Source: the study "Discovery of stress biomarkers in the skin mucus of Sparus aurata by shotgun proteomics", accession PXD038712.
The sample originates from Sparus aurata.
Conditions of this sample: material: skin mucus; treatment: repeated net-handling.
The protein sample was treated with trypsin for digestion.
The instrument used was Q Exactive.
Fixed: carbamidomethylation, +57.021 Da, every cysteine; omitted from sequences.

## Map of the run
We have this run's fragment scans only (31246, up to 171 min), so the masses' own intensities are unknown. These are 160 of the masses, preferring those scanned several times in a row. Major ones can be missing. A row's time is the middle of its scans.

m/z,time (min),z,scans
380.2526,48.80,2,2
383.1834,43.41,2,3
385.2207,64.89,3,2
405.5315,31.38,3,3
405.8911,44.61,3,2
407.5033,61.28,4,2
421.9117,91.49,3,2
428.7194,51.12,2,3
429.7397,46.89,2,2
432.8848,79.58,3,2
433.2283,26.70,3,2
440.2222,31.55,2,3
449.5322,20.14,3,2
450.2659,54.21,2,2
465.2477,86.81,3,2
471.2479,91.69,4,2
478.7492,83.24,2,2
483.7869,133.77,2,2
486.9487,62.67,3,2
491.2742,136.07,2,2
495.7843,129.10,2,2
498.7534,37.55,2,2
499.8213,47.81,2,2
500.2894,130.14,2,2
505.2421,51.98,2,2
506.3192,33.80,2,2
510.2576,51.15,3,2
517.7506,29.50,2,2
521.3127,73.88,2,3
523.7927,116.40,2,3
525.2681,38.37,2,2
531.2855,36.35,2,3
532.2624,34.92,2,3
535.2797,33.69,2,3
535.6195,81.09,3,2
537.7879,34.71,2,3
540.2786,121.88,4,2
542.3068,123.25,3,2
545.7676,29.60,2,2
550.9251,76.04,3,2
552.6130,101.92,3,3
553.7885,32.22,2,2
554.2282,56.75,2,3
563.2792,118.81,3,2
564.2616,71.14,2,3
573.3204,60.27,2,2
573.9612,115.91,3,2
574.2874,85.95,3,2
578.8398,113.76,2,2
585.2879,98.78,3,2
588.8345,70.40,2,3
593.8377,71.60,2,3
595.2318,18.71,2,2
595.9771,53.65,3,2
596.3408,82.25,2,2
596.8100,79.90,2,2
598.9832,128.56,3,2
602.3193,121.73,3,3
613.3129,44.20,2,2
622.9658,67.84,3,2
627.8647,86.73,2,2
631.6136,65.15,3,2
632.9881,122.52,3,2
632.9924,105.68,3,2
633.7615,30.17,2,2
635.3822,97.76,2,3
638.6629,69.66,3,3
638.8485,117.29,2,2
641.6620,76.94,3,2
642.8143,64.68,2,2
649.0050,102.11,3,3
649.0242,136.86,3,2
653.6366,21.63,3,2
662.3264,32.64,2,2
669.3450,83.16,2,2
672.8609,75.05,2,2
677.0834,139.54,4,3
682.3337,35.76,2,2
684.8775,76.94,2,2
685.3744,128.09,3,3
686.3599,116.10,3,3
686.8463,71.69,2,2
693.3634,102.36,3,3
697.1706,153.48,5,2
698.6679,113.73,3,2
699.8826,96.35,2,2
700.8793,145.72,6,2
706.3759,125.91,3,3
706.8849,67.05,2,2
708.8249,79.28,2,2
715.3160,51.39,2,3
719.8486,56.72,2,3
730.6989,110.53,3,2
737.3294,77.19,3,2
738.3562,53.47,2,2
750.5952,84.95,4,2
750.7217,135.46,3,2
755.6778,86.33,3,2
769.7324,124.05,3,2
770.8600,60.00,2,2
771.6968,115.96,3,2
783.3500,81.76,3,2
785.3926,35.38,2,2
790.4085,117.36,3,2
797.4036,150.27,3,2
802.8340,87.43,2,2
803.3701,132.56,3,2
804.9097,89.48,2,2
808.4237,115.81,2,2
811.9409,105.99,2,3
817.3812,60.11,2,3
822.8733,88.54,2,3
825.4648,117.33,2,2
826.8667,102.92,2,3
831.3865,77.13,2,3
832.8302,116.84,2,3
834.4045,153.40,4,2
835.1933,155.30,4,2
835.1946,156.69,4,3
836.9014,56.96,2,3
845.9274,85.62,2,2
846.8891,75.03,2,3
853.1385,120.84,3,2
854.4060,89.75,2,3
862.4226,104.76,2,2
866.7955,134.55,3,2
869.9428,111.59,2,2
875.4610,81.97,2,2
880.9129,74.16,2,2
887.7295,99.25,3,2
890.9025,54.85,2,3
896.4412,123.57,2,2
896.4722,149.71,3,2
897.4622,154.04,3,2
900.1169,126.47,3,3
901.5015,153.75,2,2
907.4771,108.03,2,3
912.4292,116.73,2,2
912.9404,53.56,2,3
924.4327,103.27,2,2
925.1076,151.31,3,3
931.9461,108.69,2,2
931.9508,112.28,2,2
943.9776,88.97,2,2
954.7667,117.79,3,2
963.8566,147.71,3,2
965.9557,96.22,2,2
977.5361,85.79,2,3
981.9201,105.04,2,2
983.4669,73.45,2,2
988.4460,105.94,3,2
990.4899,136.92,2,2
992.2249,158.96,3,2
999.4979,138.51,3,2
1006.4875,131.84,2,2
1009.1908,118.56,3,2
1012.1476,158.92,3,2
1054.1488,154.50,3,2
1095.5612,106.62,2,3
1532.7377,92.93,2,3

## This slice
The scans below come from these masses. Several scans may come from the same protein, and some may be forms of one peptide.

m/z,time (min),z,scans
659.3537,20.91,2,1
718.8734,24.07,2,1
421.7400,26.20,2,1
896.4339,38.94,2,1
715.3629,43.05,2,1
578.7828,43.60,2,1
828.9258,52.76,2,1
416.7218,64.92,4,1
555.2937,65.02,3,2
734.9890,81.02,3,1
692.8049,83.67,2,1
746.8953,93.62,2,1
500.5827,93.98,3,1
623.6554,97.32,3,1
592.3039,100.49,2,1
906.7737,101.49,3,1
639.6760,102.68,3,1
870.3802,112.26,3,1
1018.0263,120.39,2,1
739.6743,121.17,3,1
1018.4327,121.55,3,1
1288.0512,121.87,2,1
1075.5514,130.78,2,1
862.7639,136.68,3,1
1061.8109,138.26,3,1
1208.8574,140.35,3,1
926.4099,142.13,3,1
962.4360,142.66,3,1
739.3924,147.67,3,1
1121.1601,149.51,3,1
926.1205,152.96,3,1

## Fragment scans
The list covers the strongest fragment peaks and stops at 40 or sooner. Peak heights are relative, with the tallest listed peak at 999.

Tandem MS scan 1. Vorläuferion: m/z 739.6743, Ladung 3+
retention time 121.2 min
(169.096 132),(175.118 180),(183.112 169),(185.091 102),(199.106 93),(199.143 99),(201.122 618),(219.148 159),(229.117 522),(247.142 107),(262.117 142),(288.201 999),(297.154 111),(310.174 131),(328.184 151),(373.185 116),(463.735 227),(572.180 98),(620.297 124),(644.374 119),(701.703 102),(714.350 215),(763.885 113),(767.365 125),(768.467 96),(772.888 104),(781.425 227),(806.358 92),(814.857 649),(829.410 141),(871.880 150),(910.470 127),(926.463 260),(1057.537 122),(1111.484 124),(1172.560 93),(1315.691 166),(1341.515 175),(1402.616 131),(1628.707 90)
Interpreted peaks:
175.12: y1 +R
288.20: y2 +L
644.37: y5 +QLD
781.43: y6 +H
910.47: y7 +E
1057.54: y8 +F
1172.56: y9 +D
1402.62: y11 +DD
1628.71: y13 +PE
814.86: y13^2
871.88: y14^2 +N
229.12: b2 +EV
328.18: b3 +V
310.17: b3-H2O
201.12: a2
199.14: internal VV
219.15: internal VF-CO
247.14: internal VF
262.12: internal FN
572.18: internal PEDDD
Top candidate: EVVFNPEDDDFEHQLDLR, 99%

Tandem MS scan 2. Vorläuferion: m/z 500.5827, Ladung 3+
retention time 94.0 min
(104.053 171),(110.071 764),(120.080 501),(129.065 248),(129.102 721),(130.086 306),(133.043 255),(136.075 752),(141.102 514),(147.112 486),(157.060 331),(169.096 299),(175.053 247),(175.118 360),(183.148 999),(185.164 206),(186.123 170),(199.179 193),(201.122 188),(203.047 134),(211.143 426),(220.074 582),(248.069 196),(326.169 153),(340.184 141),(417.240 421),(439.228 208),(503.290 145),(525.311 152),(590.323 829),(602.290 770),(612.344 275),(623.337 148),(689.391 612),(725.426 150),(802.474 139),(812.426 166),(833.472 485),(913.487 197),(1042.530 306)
Interpreted peaks:
147.11: y1 +K
525.31: y4 +HQL
612.34: y5 +S
725.43: y6 +L
913.49: y8 +GM
1042.53: y9 +E
248.07: b2 +CS
129.10: y1-H2O
130.09: y1-NH3
133.04: a1
220.07: a2
340.18: internal PIE
104.05: Imm-M
110.07: Imm-H
Top candidate: CSPIEGMLSHQLK, 99%

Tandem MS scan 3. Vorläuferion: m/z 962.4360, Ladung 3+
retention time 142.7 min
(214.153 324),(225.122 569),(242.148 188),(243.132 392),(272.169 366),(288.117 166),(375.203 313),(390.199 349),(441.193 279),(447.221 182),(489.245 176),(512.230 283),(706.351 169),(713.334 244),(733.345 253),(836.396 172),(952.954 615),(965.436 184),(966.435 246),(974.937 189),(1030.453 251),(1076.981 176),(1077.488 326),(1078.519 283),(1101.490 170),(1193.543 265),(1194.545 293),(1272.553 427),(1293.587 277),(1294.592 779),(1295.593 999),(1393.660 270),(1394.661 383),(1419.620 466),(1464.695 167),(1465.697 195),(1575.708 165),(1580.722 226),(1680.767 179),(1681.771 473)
Interpreted peaks:
375.20: y3 +PMK
489.25: y4 +N
713.33: y6 +SH
1030.45: y9 +TTD
1101.49: y10 +A
1272.55: y12 +GN
1419.62: y13 +F
1575.71: y15 +GV
974.94: y20^2
1076.98: y22^2 +GF
243.13: b2 +(+42.01)-SL
390.20: b3 +F
447.22: b4 +G
733.35: b7 +TNA
225.12: b2-H2O
1077.49: b11-H2O
Top candidate: (+42.01)-SLFGTNAGFGTGGTGVFGNATTDSHNPMK, 90%

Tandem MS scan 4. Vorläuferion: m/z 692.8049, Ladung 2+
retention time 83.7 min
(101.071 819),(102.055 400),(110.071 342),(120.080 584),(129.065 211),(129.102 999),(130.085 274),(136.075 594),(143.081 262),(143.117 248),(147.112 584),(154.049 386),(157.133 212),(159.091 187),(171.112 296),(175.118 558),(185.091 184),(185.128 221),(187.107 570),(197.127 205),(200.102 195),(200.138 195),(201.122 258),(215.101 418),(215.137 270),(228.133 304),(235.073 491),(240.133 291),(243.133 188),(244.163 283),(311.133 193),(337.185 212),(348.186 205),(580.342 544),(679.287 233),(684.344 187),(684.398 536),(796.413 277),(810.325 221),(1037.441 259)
Interpreted peaks:
147.11: y1 +K
348.19: y4 +GSG
679.29: y7 +DTD
810.33: y8 +M
235.07: b2 +SM(+15.99)
129.10: y1-H2O
130.09: y1-NH3
187.11: y2-NH3
Top candidate: SM(+15.99)INLMDTDGSGK, 90%

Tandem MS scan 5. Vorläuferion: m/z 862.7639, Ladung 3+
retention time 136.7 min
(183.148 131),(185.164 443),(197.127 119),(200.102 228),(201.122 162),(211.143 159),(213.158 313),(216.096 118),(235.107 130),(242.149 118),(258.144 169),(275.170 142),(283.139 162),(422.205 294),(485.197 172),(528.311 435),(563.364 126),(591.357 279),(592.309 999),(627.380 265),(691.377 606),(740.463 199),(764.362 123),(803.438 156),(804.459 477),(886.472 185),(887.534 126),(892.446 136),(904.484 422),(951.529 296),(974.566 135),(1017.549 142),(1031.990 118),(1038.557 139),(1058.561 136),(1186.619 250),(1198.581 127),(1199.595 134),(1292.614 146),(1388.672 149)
Interpreted peaks:
275.17: y2 +QK
422.21: y3 +M(+15.99)
592.31: y5 +GL
691.38: y6 +V
804.46: y7 +L
951.53: y8 +F
1038.56: y9 +S
1198.58: y10 +C
213.16: b2 +LV
591.36: b5 +LQH
803.44: b7 +PD
904.48: b8 +T
1058.56: b10 +PG
1186.62: b11 +Q
1388.67: b13 +SD
258.14: y2-NH3
528.31: y5-CH4SO
627.38: y6-CH4SO
740.46: y7-CH4SO
887.53: y8-CH4SO
974.57: y9-CH4SO
886.47: b8-H2O
185.16: a2
563.36: a5
216.10: internal QS
235.11: internal SF
242.15: internal LQ
283.14: internal PGQ
485.20: internal PGQSD
1199.60: y10 13C
Top candidate: LVLQHPDTPGQSDCSFLVGLM(+15.99)QK, 99%

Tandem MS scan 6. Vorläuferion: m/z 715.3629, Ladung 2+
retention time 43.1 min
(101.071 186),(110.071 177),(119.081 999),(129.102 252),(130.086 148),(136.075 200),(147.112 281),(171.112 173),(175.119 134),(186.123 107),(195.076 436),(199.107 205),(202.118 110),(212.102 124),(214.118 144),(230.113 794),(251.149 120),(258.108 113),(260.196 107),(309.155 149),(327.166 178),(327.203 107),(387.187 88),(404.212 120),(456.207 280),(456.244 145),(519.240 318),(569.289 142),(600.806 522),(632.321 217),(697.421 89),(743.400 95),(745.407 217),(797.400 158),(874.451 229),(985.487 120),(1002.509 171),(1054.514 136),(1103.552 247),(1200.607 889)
Interpreted peaks:
147.11: y1 +K
404.21: y3 +QE
519.24: y4 +D
632.32: y5 +I
745.41: y6 +I
874.45: y7 +E
1002.51: y8 +Q
1103.55: y9 +T
1200.61: y10 +P
600.81: y10^2
230.11: b2 +TQ
327.17: b3 +P
129.10: y1-H2O
130.09: y1-NH3
387.19: y3-NH3
985.49: y8-NH3
212.10: b2-H2O
309.16: b3-H2O
202.12: a2
171.11: internal PT-CO
199.11: internal PT
258.11: internal QE
456.21: internal PTQE
569.29: internal PTQEI
101.07: Imm-Q
Top candidate: TQPTQEIIDQEK, 99%

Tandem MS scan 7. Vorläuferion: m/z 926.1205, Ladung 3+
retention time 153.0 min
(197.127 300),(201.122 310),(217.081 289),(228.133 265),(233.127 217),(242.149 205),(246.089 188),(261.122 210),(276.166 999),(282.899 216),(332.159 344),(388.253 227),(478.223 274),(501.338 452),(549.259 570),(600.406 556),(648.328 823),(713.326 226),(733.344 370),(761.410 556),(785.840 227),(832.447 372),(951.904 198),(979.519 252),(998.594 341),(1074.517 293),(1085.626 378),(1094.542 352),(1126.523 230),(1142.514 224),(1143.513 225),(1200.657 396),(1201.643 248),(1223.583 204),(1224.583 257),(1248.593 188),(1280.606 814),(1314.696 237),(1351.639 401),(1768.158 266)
Interpreted peaks:
276.17: y2 +TR
478.22: y4 +SD
549.26: y5 +A
648.33: y6 +V
761.41: y7 +I
832.45: y8 +A
979.52: y9 +F
1094.54: y10 +D
1223.58: y11 +E
1280.61: y12 +G
1351.64: y13 +A
332.16: b3 +FSP
713.33: b6 +YAF
1142.51: b11
201.12: internal TV
217.08: internal DT
228.13: internal VAG
233.13: internal PY-CO
242.15: internal AVA
261.12: internal PY
1143.51: b11 13C
1224.58: y11 13C
Top candidate: FSPYAFN(+0.98)GGTVLAVAGEDFAIVASDTR, 85%

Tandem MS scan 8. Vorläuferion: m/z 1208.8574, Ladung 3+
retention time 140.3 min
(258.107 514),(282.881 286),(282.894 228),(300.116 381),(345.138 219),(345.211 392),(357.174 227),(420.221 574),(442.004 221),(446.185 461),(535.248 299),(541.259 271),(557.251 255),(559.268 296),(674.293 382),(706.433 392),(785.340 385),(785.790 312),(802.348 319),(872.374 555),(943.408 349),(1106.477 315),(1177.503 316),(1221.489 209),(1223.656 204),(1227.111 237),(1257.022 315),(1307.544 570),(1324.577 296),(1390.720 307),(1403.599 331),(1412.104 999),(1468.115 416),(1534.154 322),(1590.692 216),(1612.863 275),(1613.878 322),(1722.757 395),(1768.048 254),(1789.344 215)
Interpreted peaks:
420.22: y3 +WSK
535.25: y4 +D
785.34: y6 +SY
872.37: y7 +S
943.41: y8 +A
1106.48: y9 +Y
1177.50: y10 +A
1324.58: y11 +F
1722.76: y15
1412.10: y24^2
446.19: b4
559.27: b5 +L
674.29: b6 +D
802.35: b7 +Q
1307.54: y11-NH3
1590.69: y14-H2O
1403.60: y24-NH3^2
300.12: b3-H2O
541.26: b5-H2O
258.11: internal EQ
345.14: internal SEQ
357.17: internal QLD
Top candidate: TSEQLDQPITACCFNHNGNIFAYASSYDWSK, 90%

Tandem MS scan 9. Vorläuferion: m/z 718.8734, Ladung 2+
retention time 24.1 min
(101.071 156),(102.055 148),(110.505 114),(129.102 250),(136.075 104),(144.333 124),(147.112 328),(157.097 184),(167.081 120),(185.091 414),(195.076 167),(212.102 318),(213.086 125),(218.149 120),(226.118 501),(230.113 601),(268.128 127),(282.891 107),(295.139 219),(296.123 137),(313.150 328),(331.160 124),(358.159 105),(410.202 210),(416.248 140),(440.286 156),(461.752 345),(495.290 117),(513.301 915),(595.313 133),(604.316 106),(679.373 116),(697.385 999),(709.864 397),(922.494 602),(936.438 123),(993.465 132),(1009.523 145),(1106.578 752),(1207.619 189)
Interpreted peaks:
147.11: y1 +K
218.15: y2 +A
416.25: y4 +PT
513.30: y5 +P
697.39: y7 +PS
922.49: y9 +PQ
461.75: y9^2
1009.52: y10 +S
1106.58: y11 +P
1207.62: y12 +T
604.32: y12^2
230.11: b2 +QT
331.16: b3 +T
129.10: y1-H2O
495.29: y5-H2O
679.37: y7-H2O
595.31: y12-H2O^2
212.10: b2-H2O
213.09: b2-NH3
313.15: b3-H2O
410.20: b4-H2O
101.07: a1
709.86: prec-H2O^2
157.10: internal PS-CO
167.08: internal PS-H2O
185.09: internal PS
226.12: internal PQ
Top candidate: QTTPSPQPSPPTAK, 99%

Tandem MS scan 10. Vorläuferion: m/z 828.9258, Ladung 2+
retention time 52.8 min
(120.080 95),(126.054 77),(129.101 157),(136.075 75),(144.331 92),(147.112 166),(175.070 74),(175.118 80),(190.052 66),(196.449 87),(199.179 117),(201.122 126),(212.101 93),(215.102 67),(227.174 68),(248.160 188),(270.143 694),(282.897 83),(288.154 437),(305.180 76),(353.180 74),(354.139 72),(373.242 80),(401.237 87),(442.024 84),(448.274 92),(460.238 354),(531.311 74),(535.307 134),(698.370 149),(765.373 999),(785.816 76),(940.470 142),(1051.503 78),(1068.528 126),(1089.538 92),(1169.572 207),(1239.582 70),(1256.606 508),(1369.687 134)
Interpreted peaks:
147.11: y1 +K
248.16: y2 +T
448.27: y4 +TV
535.31: y5 +S
698.37: y6 +Y
940.47: y8 +NQ
1068.53: y9 +Q
1169.57: y10 +T
1256.61: y11 +S
1369.69: y12 +I
175.07: b2 +SS
288.15: b3 +I
401.24: b4 +I
129.10: y1-H2O
1051.50: y9-NH3
1239.58: y11-NH3
270.14: b3-H2O
373.24: a4
199.18: internal II-CO
201.12: internal SI
227.17: internal II
136.08: Imm-Y
Top candidate: SSIISTQNQYSTVTK, 99%

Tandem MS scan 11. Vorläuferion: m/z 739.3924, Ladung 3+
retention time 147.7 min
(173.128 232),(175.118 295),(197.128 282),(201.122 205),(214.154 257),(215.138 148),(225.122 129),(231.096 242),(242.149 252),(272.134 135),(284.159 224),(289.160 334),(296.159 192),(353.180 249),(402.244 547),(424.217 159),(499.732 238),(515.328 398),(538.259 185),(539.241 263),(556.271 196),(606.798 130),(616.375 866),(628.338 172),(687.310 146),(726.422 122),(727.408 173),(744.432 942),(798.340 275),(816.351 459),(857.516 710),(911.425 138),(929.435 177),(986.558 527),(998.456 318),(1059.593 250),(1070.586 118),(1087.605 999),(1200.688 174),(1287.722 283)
Interpreted peaks:
175.12: y1 +R
289.16: y2 +N
402.24: y3 +L
515.33: y4 +I
616.38: y5 +T
744.43: y6 +Q
857.52: y7 +L
986.56: y8 +E
1087.61: y9 +T
1200.69: y10 +I
1287.72: y11 +S
242.15: b2 +QL
556.27: b6
687.31: b7 +M
816.35: b8 +E
929.44: b9 +I
272.13: y2-NH3
726.42: y6-H2O
727.41: y6-NH3
1070.59: y9-NH3
225.12: b2-NH3
296.16: b3-NH3
353.18: b4-NH3
424.22: b5-NH3
538.26: b6-H2O
539.24: b6-NH3
798.34: b8-H2O
911.43: b9-H2O
998.46: b10-H2O
214.15: a2
173.13: internal IS-CO
197.13: internal IT-H2O
201.12: internal IS
215.14: internal IT
231.10: internal TE
Top candidate: QLAGADMEISITELQTILNR, 99%

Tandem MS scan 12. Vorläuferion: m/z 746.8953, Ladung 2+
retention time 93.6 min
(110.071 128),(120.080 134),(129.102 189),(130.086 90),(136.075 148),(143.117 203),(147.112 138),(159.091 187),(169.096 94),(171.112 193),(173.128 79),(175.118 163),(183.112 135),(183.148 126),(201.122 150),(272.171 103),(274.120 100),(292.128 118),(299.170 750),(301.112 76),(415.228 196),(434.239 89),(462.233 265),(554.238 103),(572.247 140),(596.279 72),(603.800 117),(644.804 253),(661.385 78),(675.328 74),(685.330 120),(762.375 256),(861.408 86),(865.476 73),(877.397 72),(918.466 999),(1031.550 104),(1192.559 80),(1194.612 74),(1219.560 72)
Interpreted peaks:
147.11: y1 +K
661.39: y7
918.47: y9 +PC
1031.55: y10 +I
1194.61: y11 +Y
171.11: b2 +GI
299.17: b3 +Q
462.23: b4 +Y
129.10: y1-H2O
130.09: y1-NH3
143.12: a2
434.24: a4
173.13: internal SL-CO
183.11: internal SL-H2O
201.12: internal SL
292.13: internal QY
572.25: internal PCGGSL
136.08: Imm-Y
Top candidate: GIQYIPCGGSLISK, 90%
Likely interfering peptide: DGQAM(+15.99)LWDLNEGK, 2+, precursor 746.84. Ions: b3 301.11, y6 675.33, y7 861.41, y10 1192.56

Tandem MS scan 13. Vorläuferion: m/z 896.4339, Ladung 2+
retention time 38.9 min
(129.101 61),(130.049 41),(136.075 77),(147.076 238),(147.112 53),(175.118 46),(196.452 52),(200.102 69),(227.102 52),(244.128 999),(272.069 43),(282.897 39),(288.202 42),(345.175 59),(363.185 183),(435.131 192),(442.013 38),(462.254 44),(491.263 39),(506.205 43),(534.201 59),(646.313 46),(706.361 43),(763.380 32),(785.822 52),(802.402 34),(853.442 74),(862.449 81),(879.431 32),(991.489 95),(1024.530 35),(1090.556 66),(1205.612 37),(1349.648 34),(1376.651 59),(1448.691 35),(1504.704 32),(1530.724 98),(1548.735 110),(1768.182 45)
Interpreted peaks:
147.08: y1 +Q
244.13: y2 +P
345.18: y3 +T
200.10: b2 +AQ
706.36: b6
763.38: b7 +G
862.45: b8 +V
991.49: b9 +E
1090.56: b10 +V
1376.65: b13 +NGD
1548.74: b15 +AT
130.05: y1-NH3
227.10: y2-NH3
1530.72: b15-H2O
Top candidate: AQLQQHGVEVNGDATPQ, 99%

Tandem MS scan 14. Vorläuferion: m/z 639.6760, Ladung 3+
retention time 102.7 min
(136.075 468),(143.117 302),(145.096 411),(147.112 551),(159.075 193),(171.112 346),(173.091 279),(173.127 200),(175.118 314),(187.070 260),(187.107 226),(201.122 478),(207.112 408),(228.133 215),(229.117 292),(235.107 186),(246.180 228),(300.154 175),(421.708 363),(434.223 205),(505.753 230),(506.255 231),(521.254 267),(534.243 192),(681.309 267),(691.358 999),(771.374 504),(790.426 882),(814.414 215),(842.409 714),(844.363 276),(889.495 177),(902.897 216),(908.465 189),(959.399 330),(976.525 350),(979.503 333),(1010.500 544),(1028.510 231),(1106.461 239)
Interpreted peaks:
147.11: y1 +K
434.22: y4 +GTE
521.25: y5 +S
691.36: y7 +GL
790.43: y8 +V
889.50: y9 +V
976.53: y10 +S
187.07: b2 +DA
771.37: b7
842.41: b8 +A
421.71: b8^2
1028.51: b10 +VS
1010.50: b10-H2O
505.75: b10-H2O^2
159.08: a2
814.41: a8
143.12: internal AV-CO
171.11: internal AV
173.13: internal LS-CO
187.11: internal VS
201.12: internal LS
207.11: internal SF-CO
235.11: internal SF
506.26: b10-H2O^2 13C
Top candidate: DARPPSFAVSVVGLSGTEK, 99%

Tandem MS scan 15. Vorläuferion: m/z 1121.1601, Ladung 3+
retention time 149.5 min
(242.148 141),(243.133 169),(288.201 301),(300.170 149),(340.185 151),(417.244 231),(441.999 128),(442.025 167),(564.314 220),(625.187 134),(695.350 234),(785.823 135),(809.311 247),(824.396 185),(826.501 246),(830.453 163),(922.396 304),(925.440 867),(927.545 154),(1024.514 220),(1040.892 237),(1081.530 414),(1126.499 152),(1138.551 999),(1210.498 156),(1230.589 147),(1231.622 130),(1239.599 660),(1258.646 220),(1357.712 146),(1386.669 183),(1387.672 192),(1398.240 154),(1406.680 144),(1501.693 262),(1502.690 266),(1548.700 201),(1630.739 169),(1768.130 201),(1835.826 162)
Interpreted peaks:
288.20: y2 +LR
417.24: y3 +E
564.31: y4 +F
695.35: y5 +M
824.40: y6 +E
925.44: y7 +T
1024.51: y8 +V
1081.53: y9 +G
1138.55: y10 +G
1239.60: y11 +T
1386.67: y12 +F
1501.69: y13 +D
1630.74: y14 +E
809.31: b7
922.40: b8 +L
1210.50: b12
243.13: internal EL
1387.67: y12 13C
1502.69: y13 13C
Top candidate: LN(+0.98)GCYEALSGGSTSEGFEDFTGGVTEMFELR, 90%

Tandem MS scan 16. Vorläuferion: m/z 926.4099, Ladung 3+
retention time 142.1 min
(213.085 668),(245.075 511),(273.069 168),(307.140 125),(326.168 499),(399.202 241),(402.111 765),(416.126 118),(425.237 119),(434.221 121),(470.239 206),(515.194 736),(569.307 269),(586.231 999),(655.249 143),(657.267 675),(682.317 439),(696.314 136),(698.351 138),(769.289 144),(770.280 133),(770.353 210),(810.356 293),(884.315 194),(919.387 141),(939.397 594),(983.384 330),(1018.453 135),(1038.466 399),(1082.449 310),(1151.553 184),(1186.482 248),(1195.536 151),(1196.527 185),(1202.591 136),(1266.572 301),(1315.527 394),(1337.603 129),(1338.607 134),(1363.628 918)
Interpreted peaks:
434.22: y4
696.31: y6 +FD
810.36: y7 +N
939.40: y8 +E
1038.47: y9 +V
1151.55: y10 +L
1266.57: y11 +D
1363.63: y12 +P
682.32: y12^2
399.20: b4
470.24: b5 +A
569.31: b6 +V
698.35: b7 +E
1186.48: b11
1315.53: b12 +E
326.17: internal EVP
425.24: internal VPDL
Top candidate: APMVAVEEEDDEVPDLVENFDEASK, 90%

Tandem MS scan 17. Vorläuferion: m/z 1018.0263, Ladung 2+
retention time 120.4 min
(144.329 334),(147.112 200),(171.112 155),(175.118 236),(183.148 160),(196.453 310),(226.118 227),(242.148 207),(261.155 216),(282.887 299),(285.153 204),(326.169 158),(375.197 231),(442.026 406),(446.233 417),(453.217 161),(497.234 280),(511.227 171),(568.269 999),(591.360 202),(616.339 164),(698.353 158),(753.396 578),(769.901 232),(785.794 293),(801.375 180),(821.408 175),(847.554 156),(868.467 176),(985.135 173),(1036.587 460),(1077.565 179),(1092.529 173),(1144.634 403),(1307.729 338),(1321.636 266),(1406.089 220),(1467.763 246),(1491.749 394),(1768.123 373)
Interpreted peaks:
147.11: y1 +K
261.16: y2 +N
375.20: y3 +N
446.23: y4 +A
616.34: y6 +AV
753.40: y7 +H
1036.59: y10 +GLI
1307.73: y13 +GTI
1467.76: y14 +C
769.90: y15^2 +A
326.17: b3 +(-17.03)-QTI
497.23: b5 +GN
568.27: b6 +A
171.11: internal IG
242.15: internal AVA
285.15: internal IGN
Top candidate: (-17.03)-QTIGNACGTIGLIHAVANNK, 99%

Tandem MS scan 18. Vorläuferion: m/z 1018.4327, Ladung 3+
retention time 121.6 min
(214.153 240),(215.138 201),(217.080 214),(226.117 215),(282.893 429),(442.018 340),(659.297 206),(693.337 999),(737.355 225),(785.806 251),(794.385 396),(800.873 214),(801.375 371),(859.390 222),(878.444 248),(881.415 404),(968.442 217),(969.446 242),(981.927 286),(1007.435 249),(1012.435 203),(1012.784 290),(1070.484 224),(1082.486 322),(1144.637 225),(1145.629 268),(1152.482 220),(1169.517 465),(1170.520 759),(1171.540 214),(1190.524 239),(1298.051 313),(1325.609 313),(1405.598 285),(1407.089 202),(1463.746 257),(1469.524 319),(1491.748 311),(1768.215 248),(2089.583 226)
Interpreted peaks:
693.34: y7
794.39: y8 +T
881.42: y9 +S
968.44: y10 +S
1082.49: y11 +N
1169.52: y12 +S
1325.61: y14 +GV
1152.48: y12-NH3
1012.44: prec-H2O^3
969.45: y10 13C
Top candidate: ASSFLEEDDDDEDIFGVSNSSTPSSTSSK, 90%

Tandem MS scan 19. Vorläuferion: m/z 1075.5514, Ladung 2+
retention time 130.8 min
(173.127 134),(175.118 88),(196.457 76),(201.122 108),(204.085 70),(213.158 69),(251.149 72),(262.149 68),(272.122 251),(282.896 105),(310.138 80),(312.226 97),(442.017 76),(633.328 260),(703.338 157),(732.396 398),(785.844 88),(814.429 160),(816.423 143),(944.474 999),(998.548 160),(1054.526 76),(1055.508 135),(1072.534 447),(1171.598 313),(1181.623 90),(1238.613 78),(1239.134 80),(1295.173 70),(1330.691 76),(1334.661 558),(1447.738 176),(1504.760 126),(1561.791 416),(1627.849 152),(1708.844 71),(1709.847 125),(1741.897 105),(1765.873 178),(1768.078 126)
Interpreted peaks:
175.12: y1 +R
262.15: y2 +S
633.33: y7
732.40: y8 +V
944.47: y10 +PD
1072.53: y11 +Q
1171.60: y12 +V
1334.66: y13 +Y
1447.74: y14 +I
1504.76: y15 +G
1561.79: y16 +G
1708.84: y17 +F
1765.87: y18 +G
272.12: b3 +AAE
703.34: b8
816.42: b9 +I
1054.53: y11-H2O
1055.51: y11-NH3
173.13: internal LS-CO
201.12: internal LS
1709.85: y17 13C
Top candidate: AAELGFGGIYVQPDVGGSGLSR, 99%

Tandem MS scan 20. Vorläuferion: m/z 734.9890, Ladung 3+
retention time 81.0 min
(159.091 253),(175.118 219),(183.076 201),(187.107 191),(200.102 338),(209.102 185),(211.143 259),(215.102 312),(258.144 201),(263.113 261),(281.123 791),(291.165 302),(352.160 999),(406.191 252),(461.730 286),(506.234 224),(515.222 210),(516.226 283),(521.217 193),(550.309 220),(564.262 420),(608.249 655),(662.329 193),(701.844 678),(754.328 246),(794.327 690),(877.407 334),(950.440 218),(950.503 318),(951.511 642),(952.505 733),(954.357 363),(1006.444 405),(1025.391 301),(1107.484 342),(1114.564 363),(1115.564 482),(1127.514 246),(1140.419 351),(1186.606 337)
Interpreted peaks:
291.17: y3 +GSK
406.19: y4 +D
521.22: y5 +D
608.25: y6 +S
794.33: y7 +W
954.36: y8 +C
1025.39: y9 +A
1140.42: y10 +D
200.10: b2 +AQ
754.33: b7
950.44: b9 +PV
183.08: b2-NH3
159.09: Imm-W
Top candidate: AQQMHTGPVLDACWSDDGSK, 99%

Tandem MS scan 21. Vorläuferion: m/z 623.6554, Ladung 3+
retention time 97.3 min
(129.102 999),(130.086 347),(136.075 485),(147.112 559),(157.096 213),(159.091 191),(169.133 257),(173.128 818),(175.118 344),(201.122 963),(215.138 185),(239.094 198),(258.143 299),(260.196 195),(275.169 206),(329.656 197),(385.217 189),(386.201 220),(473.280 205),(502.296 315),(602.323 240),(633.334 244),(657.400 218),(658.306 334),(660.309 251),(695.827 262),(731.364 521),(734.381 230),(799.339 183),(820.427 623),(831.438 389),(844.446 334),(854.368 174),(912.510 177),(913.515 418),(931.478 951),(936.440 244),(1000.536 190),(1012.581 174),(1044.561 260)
Interpreted peaks:
147.11: y1 +K
275.17: y2 +Q
502.30: y4 +VQ
633.33: y5 +M
734.38: y6 +T
936.44: y8 +SD
820.43: b8
129.10: y1-H2O
130.09: y1-NH3
258.14: y2-NH3
385.22: y3-H2O
386.20: y3-NH3
Top candidate: LGLGHNLDLSDTMVQQK, 90%

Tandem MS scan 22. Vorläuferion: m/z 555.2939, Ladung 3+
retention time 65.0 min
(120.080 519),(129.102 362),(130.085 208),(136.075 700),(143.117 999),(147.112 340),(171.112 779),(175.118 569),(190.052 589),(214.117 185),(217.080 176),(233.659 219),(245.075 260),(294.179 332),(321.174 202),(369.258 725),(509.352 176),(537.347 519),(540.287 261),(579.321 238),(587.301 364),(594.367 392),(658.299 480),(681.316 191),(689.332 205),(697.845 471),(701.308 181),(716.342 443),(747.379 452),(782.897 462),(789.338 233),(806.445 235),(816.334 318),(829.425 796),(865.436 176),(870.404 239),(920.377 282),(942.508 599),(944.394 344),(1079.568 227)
Interpreted peaks:
175.12: y1 +R
587.30: y4 +FQH
716.34: y5 +E
829.43: y6 +L
942.51: y7 +L
1079.57: y8 +H
540.29: y8^2
697.85: y11^2 +NNS
747.38: y12^2 +V
782.90: y13^2 +A
171.11: b2 +VA
689.33: y11-NH3^2
143.12: a2
214.12: internal VN
120.08: Imm-F
Top candidate: VAVNNSHLLEFQHR, 99%

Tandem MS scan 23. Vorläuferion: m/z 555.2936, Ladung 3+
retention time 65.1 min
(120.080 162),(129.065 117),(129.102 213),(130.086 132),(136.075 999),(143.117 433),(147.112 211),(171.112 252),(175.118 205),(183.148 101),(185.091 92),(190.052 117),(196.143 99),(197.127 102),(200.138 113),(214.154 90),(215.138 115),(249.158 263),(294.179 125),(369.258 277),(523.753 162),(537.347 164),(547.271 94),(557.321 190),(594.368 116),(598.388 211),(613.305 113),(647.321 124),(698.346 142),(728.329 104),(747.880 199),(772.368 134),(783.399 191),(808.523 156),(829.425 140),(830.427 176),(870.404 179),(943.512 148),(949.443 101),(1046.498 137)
The same precursor as scan 22 and at about the same time. Recurring here: scan 22's b2, y1 and y6.
Interpreted peaks:
175.12: y1 +R
829.43: y6
171.11: b2 +VA
698.35: y5-H2O
143.12: a2
120.08: Imm-F
Top candidate: VAVNNSHLLEFQHR, 60%

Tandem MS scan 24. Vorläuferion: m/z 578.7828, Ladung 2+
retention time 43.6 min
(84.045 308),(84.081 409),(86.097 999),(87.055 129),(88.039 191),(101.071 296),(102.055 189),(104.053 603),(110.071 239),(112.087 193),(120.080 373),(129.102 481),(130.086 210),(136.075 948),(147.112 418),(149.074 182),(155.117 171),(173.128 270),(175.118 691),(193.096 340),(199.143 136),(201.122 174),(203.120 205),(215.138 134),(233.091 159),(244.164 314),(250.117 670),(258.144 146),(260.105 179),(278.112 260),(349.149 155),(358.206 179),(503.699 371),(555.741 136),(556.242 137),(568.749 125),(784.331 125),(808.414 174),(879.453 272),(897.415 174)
Interpreted peaks:
147.11: y1 +K
244.16: y2 +P
358.21: y3 +N
808.41: y7
879.45: y8 +A
278.11: b2 +NY
349.15: b3 +A
129.10: y1-H2O
130.09: y1-NH3
260.11: b2-H2O
87.06: a1
250.12: a2
173.13: internal SI-CO
201.12: internal SI
84.08: Imm-K-NH3
86.10: Imm-L/I
136.08: Imm-Y
Top candidate: NYASYSINPK, 99%

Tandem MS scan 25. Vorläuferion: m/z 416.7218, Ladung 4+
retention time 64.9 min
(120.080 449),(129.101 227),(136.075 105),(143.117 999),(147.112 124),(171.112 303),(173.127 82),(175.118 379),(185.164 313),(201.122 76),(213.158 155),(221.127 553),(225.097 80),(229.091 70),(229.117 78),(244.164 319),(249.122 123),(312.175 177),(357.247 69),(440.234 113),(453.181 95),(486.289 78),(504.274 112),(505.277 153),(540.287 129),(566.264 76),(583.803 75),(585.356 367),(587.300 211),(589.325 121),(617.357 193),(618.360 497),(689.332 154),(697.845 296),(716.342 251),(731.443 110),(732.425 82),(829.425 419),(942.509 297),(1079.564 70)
Same neutral mass as scan 22, in a different charge state and at about the same time. The peaks in common include that scan's y1, y4, y5, y6, y7, y8, y8^2 and y11^2.
Interpreted peaks:
175.12: y1 +R
312.18: y2 +H
440.23: y3 +Q
587.30: y4 +F
716.34: y5 +E
829.43: y6 +L
942.51: y7 +L
1079.56: y8 +H
540.29: y8^2
583.80: y9^2 +S
697.85: y11^2 +NN
171.11: b2 +VA
689.33: y11-NH3^2
143.12: a2
225.10: internal SH
229.09: internal NN
453.18: internal NNSH
120.08: Imm-F
Top candidate: VAVNNSHLLEFQHR, 99%

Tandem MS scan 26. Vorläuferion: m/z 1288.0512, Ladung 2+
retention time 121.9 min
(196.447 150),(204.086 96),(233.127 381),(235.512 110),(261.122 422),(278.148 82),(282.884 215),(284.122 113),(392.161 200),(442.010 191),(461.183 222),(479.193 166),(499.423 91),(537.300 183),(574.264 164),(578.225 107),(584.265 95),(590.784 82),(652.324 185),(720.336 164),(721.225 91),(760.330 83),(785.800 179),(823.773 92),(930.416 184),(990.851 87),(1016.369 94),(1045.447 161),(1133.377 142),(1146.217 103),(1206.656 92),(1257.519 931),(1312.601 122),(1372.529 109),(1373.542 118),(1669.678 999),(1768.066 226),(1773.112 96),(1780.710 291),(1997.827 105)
Interpreted peaks:
537.30: y5
652.32: y6 +D
930.42: y8 +YD
1045.45: y9 +D
1257.52: y11 +PD
1372.53: y12 +D
1669.68: y15 +PAE
1997.83: y18 +SIQ
284.12: b3 +GEP
578.23: b5 +YM
1780.71: y16-NH3
760.33: b7-H2O
233.13: internal PY-CO
261.12: internal PY
392.16: internal PYM
479.19: internal PYMS
720.34: internal PYMSIQ
721.23: internal PDDYDD
1373.54: y12 13C
Top candidate: GEPYMSIQPAEDPDDYDDGFSVK, 90%

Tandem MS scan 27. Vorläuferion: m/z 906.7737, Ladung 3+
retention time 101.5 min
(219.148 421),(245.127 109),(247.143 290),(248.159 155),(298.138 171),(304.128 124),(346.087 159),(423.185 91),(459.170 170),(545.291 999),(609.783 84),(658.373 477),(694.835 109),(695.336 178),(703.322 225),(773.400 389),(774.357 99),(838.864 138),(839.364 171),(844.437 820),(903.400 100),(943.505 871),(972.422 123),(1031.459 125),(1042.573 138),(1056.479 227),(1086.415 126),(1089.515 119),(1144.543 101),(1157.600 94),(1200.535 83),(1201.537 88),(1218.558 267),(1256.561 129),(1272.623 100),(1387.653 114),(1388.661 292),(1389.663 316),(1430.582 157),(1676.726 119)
Interpreted peaks:
248.16: y2 +TK
545.29: y5 +PAE
658.37: y6 +L
773.40: y7 +D
844.44: y8 +A
943.51: y9 +V
1042.57: y10 +V
1157.60: y11 +D
1272.62: y12 +D
1387.65: y13 +D
247.14: b2 +VF
1089.52: b10
1218.56: b11 +E
609.78: b11^2
1676.73: b15
838.86: b15^2
1201.54: b11-NH3
219.15: a2
298.14: internal PAE
346.09: internal DDD
459.17: internal LDDD
839.36: b15^2 13C
Top candidate: VFSEKPANSEELDDDVVADLPAETK, 99%
Likely interfering peptide: SSFTPFLQEAPSAEGDK, 2+, precursor 905.93. Ions: b4 423.19, y7 703.32, y8 774.36, y9 903.40, y10 1031.46, y11 1144.54, y13 1388.66

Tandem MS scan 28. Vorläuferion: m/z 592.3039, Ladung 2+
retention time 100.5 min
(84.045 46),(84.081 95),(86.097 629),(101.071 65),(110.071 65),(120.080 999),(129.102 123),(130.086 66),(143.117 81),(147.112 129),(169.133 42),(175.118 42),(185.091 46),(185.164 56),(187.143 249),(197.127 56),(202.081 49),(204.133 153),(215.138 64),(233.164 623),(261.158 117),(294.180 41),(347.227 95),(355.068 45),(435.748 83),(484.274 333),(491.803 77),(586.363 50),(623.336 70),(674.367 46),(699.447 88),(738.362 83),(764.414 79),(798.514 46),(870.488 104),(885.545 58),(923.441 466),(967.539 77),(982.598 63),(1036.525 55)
Interpreted peaks:
147.11: y1 +K
347.23: y3 +SL
623.34: y5 +FE
738.36: y6 +D
923.44: y8 +GQ
1036.53: y9 +L
261.16: b2 +FL
129.10: y1-H2O
130.09: y1-NH3
233.16: a2
84.05: Imm-E-H2O
84.08: Imm-K-NH3
86.10: Imm-L/I
101.07: Imm-Q
120.08: Imm-F
Top candidate: FLGQDFESLK, 99%

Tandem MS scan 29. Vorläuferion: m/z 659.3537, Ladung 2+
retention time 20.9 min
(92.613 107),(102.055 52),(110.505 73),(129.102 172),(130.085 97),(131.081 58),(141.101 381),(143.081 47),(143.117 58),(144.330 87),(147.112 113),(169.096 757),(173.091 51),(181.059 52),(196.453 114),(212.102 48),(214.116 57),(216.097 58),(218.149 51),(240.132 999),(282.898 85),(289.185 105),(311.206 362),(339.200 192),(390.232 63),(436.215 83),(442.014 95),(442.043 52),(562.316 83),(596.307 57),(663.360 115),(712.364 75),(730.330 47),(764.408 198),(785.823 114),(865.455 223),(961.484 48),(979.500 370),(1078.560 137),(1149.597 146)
Interpreted peaks:
147.11: y1 +K
218.15: y2 +A
289.19: y3 +A
390.23: y4 +T
562.32: y6 +TA
663.36: y7 +T
764.41: y8 +T
865.46: y9 +T
979.50: y10 +N
1078.56: y11 +V
1149.60: y12 +A
169.10: b2 +PA
240.13: b3 +A
339.20: b4 +V
129.10: y1-H2O
130.09: y1-NH3
961.48: y10-H2O
436.22: b5-NH3
141.10: a2
311.21: a4
143.08: internal AA
173.09: internal TA
214.12: internal VN
216.10: internal NT
Top candidate: PAAVNTTTTATAAK, 99%

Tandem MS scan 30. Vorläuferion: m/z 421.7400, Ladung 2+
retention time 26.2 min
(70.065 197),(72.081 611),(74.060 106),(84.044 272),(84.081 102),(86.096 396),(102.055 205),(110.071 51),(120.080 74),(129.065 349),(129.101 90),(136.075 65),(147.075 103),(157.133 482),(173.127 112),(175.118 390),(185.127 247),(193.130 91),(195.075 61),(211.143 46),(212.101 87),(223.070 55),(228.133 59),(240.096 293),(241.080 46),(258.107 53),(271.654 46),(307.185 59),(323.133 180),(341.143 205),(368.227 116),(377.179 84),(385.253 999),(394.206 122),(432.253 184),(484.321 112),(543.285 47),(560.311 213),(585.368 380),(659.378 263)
Interpreted peaks:
175.12: y1 +R
385.25: y3 +PL
484.32: y4 +V
585.37: y5 +T
258.11: b2 +EQ
368.23: y3-NH3
240.10: b2-H2O
241.08: b2-NH3
341.14: b3-H2O
102.06: a1
211.14: internal PL
70.07: Imm-P
72.08: Imm-V
74.06: Imm-T
84.04: Imm-E-H2O
86.10: Imm-L/I
Top candidate: EQTVPLR, 99%

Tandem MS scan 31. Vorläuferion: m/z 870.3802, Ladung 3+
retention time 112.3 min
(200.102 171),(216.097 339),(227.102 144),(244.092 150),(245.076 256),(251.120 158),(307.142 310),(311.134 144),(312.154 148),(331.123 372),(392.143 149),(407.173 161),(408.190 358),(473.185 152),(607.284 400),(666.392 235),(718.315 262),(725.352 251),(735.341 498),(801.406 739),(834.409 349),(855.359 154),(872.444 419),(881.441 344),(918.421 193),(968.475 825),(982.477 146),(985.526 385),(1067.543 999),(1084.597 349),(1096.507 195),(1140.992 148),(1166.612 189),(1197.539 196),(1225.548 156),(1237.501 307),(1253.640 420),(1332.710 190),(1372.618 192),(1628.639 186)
Interpreted peaks:
307.14: y2 +CK
408.19: y3 +T
607.28: y5 +AQ
735.34: y6 +Q
834.41: y7 +V
1096.51: y9 +DF
1225.55: y10 +E
1372.62: y11 +F
918.42: y16^2
1140.99: y20^2
1237.50: b12
1628.64: b15 +FED
718.32: y6-NH3
311.13: b3-H2O
331.12: internal SQD
392.14: internal FED
Top candidate: (+42.01)-ASQDSENPSHAAFEDFVQAQTCK, 99%
Likely interfering peptide: EDIQSVVSGVTTAYNR, 2+, precursor 869.94. Ions: b2 245.08, y6 725.35, y8 881.44, y9 968.48, y10 1067.54, y11 1166.61, y12 1253.64

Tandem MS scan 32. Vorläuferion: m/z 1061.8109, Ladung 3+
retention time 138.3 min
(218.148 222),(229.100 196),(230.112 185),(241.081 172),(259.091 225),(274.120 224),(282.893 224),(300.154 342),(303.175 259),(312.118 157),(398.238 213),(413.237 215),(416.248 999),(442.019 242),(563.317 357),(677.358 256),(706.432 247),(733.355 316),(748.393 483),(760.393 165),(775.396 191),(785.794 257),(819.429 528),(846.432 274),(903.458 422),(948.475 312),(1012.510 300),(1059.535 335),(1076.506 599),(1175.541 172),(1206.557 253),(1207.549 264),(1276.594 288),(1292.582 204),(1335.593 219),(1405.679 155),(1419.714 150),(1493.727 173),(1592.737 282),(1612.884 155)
Interpreted peaks:
218.15: y2 +AK
416.25: y4 +PT
563.32: y5 +F
677.36: y6 +N
748.39: y7 +A
819.43: y8 +A
948.48: y9 +E
1206.56: y11 +EE
1335.59: y12 +E
300.15: b3 +EAV
413.24: b4 +L
775.40: b7 +AQY
846.43: b8 +A
1059.54: b10 +NV
398.24: y4-H2O
241.08: internal EE-H2O
259.09: internal EE
Top candidate: EAVLAQYANVTDDEEEAEEEEAANFPTAK, 98%

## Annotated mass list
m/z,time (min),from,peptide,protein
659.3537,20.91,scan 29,PAAVNTTTTATAAK,washc2c
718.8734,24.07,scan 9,QTTPSPQPSPPTAK,MICAL1
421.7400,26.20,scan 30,EQTVPLR,PSMB1
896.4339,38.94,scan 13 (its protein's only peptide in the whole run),AQLQQHGVEVNGDATPQ,USF2 (rests on one peptide)
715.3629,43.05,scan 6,TQPTQEIIDQEK,tmsb1
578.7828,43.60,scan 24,NYASYSINPK,MICAL1
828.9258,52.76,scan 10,SSIISTQNQYSTVTK,PKN2
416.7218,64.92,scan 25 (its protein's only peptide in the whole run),VAVNNSHLLEFQHR,Galectin (A0A671TPY3) (rests on one peptide)
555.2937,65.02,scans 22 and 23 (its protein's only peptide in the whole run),VAVNNSHLLEFQHR,Galectin (A0A671TPY3) (rests on one peptide)
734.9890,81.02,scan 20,AQQMHTGPVLDACWSDDGSK,RAE1
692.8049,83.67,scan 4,SM(+15.99)INLMDTDGSGK,CAPN1
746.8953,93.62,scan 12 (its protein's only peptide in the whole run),GIQYIPCGGSLISK,Peptidase S1 domain-containing protein (A0A671VXW9) (rests on one peptide)
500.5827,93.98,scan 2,CSPIEGMLSHQLK,PA2G4
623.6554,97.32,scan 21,LGLGHNLDLSDTMVQQK,PKN2
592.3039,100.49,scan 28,FLGQDFESLK,CAPN1
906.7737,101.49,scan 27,VFSEKPANSEELDDDVVADLPAETK,CAPN1
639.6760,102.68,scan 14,DARPPSFAVSVVGLSGTEK,ARHGAP5
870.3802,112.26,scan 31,(+42.01)-ASQDSENPSHAAFEDFVQAQTCK,MICAL1
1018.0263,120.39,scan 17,(-17.03)-QTIGNACGTIGLIHAVANNK,UCHL3
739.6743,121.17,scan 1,EVVFNPEDDDFEHQLDLR,npm1a
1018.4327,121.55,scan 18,ASSFLEEDDDDEDIFGVSNSSTPSSTSSK,washc2c
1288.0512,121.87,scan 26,GEPYMSIQPAEDPDDYDDGFSVK,SMARCE1
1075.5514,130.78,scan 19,AAELGFGGIYVQPDVGGSGLSR,ACAD8
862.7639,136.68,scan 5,LVLQHPDTPGQSDCSFLVGLM(+15.99)QK,CAPN1
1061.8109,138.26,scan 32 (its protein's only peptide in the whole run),EAVLAQYANVTDDEEEAEEEEAANFPTAK,CCDC43 (rests on one peptide)
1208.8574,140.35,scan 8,TSEQLDQPITACCFNHNGNIFAYASSYDWSK,RAE1
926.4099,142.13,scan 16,APMVAVEEEDDEVPDLVENFDEASK,a variant or close relative of BTF3
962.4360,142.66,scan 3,(+42.01)-SLFGTNAGFGTGGTGVFGNATTDSHNPMK,RAE1
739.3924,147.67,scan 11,QLAGADMEISITELQTILNR,CAPN1
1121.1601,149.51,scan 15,LN(+0.98)GCYEALSGGSTSEGFEDFTGGVTEMFELR,CAPN1
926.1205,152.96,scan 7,FSPYAFN(+0.98)GGTVLAVAGEDFAIVASDTR,PSMB1

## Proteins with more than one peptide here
- Scans 3, 8 and 20: 3 peptides of Rae1 protein homolog (RAE1, A0A671TL94). These scans cover residues 2-30, 81-100 and 310-340 of its 368 residues.
- Scans 4, 5, 11, 15, 27 and 28: 6 peptides of Calpain-1 catalytic subunit (CAPN1, A0A671V5F1). These scans cover residues 33-42, 194-224, 395-417, 504-528, 544-563 and 583-595 of its 705 residues.
- Scans 7 and 30: 2 peptides of Proteasome subunit beta (PSMB1, A0A671U3W2). These scans cover residues 26-52 and 229-235 of its 237 residues.
- Scans 9, 24 and 31: 3 peptides of Molecule interacting with CasL protein 1 (MICAL1, A0A671UJ42). These scans cover residues 2-24, 452-461 and 879-892 of its 1278 residues.
- Scans 10 and 21: 2 peptides of protein kinase C (PKN2, A0A671XPI9). These scans cover residues 77-93 and 361-375 of its 1032 residues.
- Scans 18 and 29: 2 peptides of WASH complex subunit 2-like (washc2c, A0A671YUX0). These scans cover residues 2067-2080 and 2607-2635 of its 2753 residues.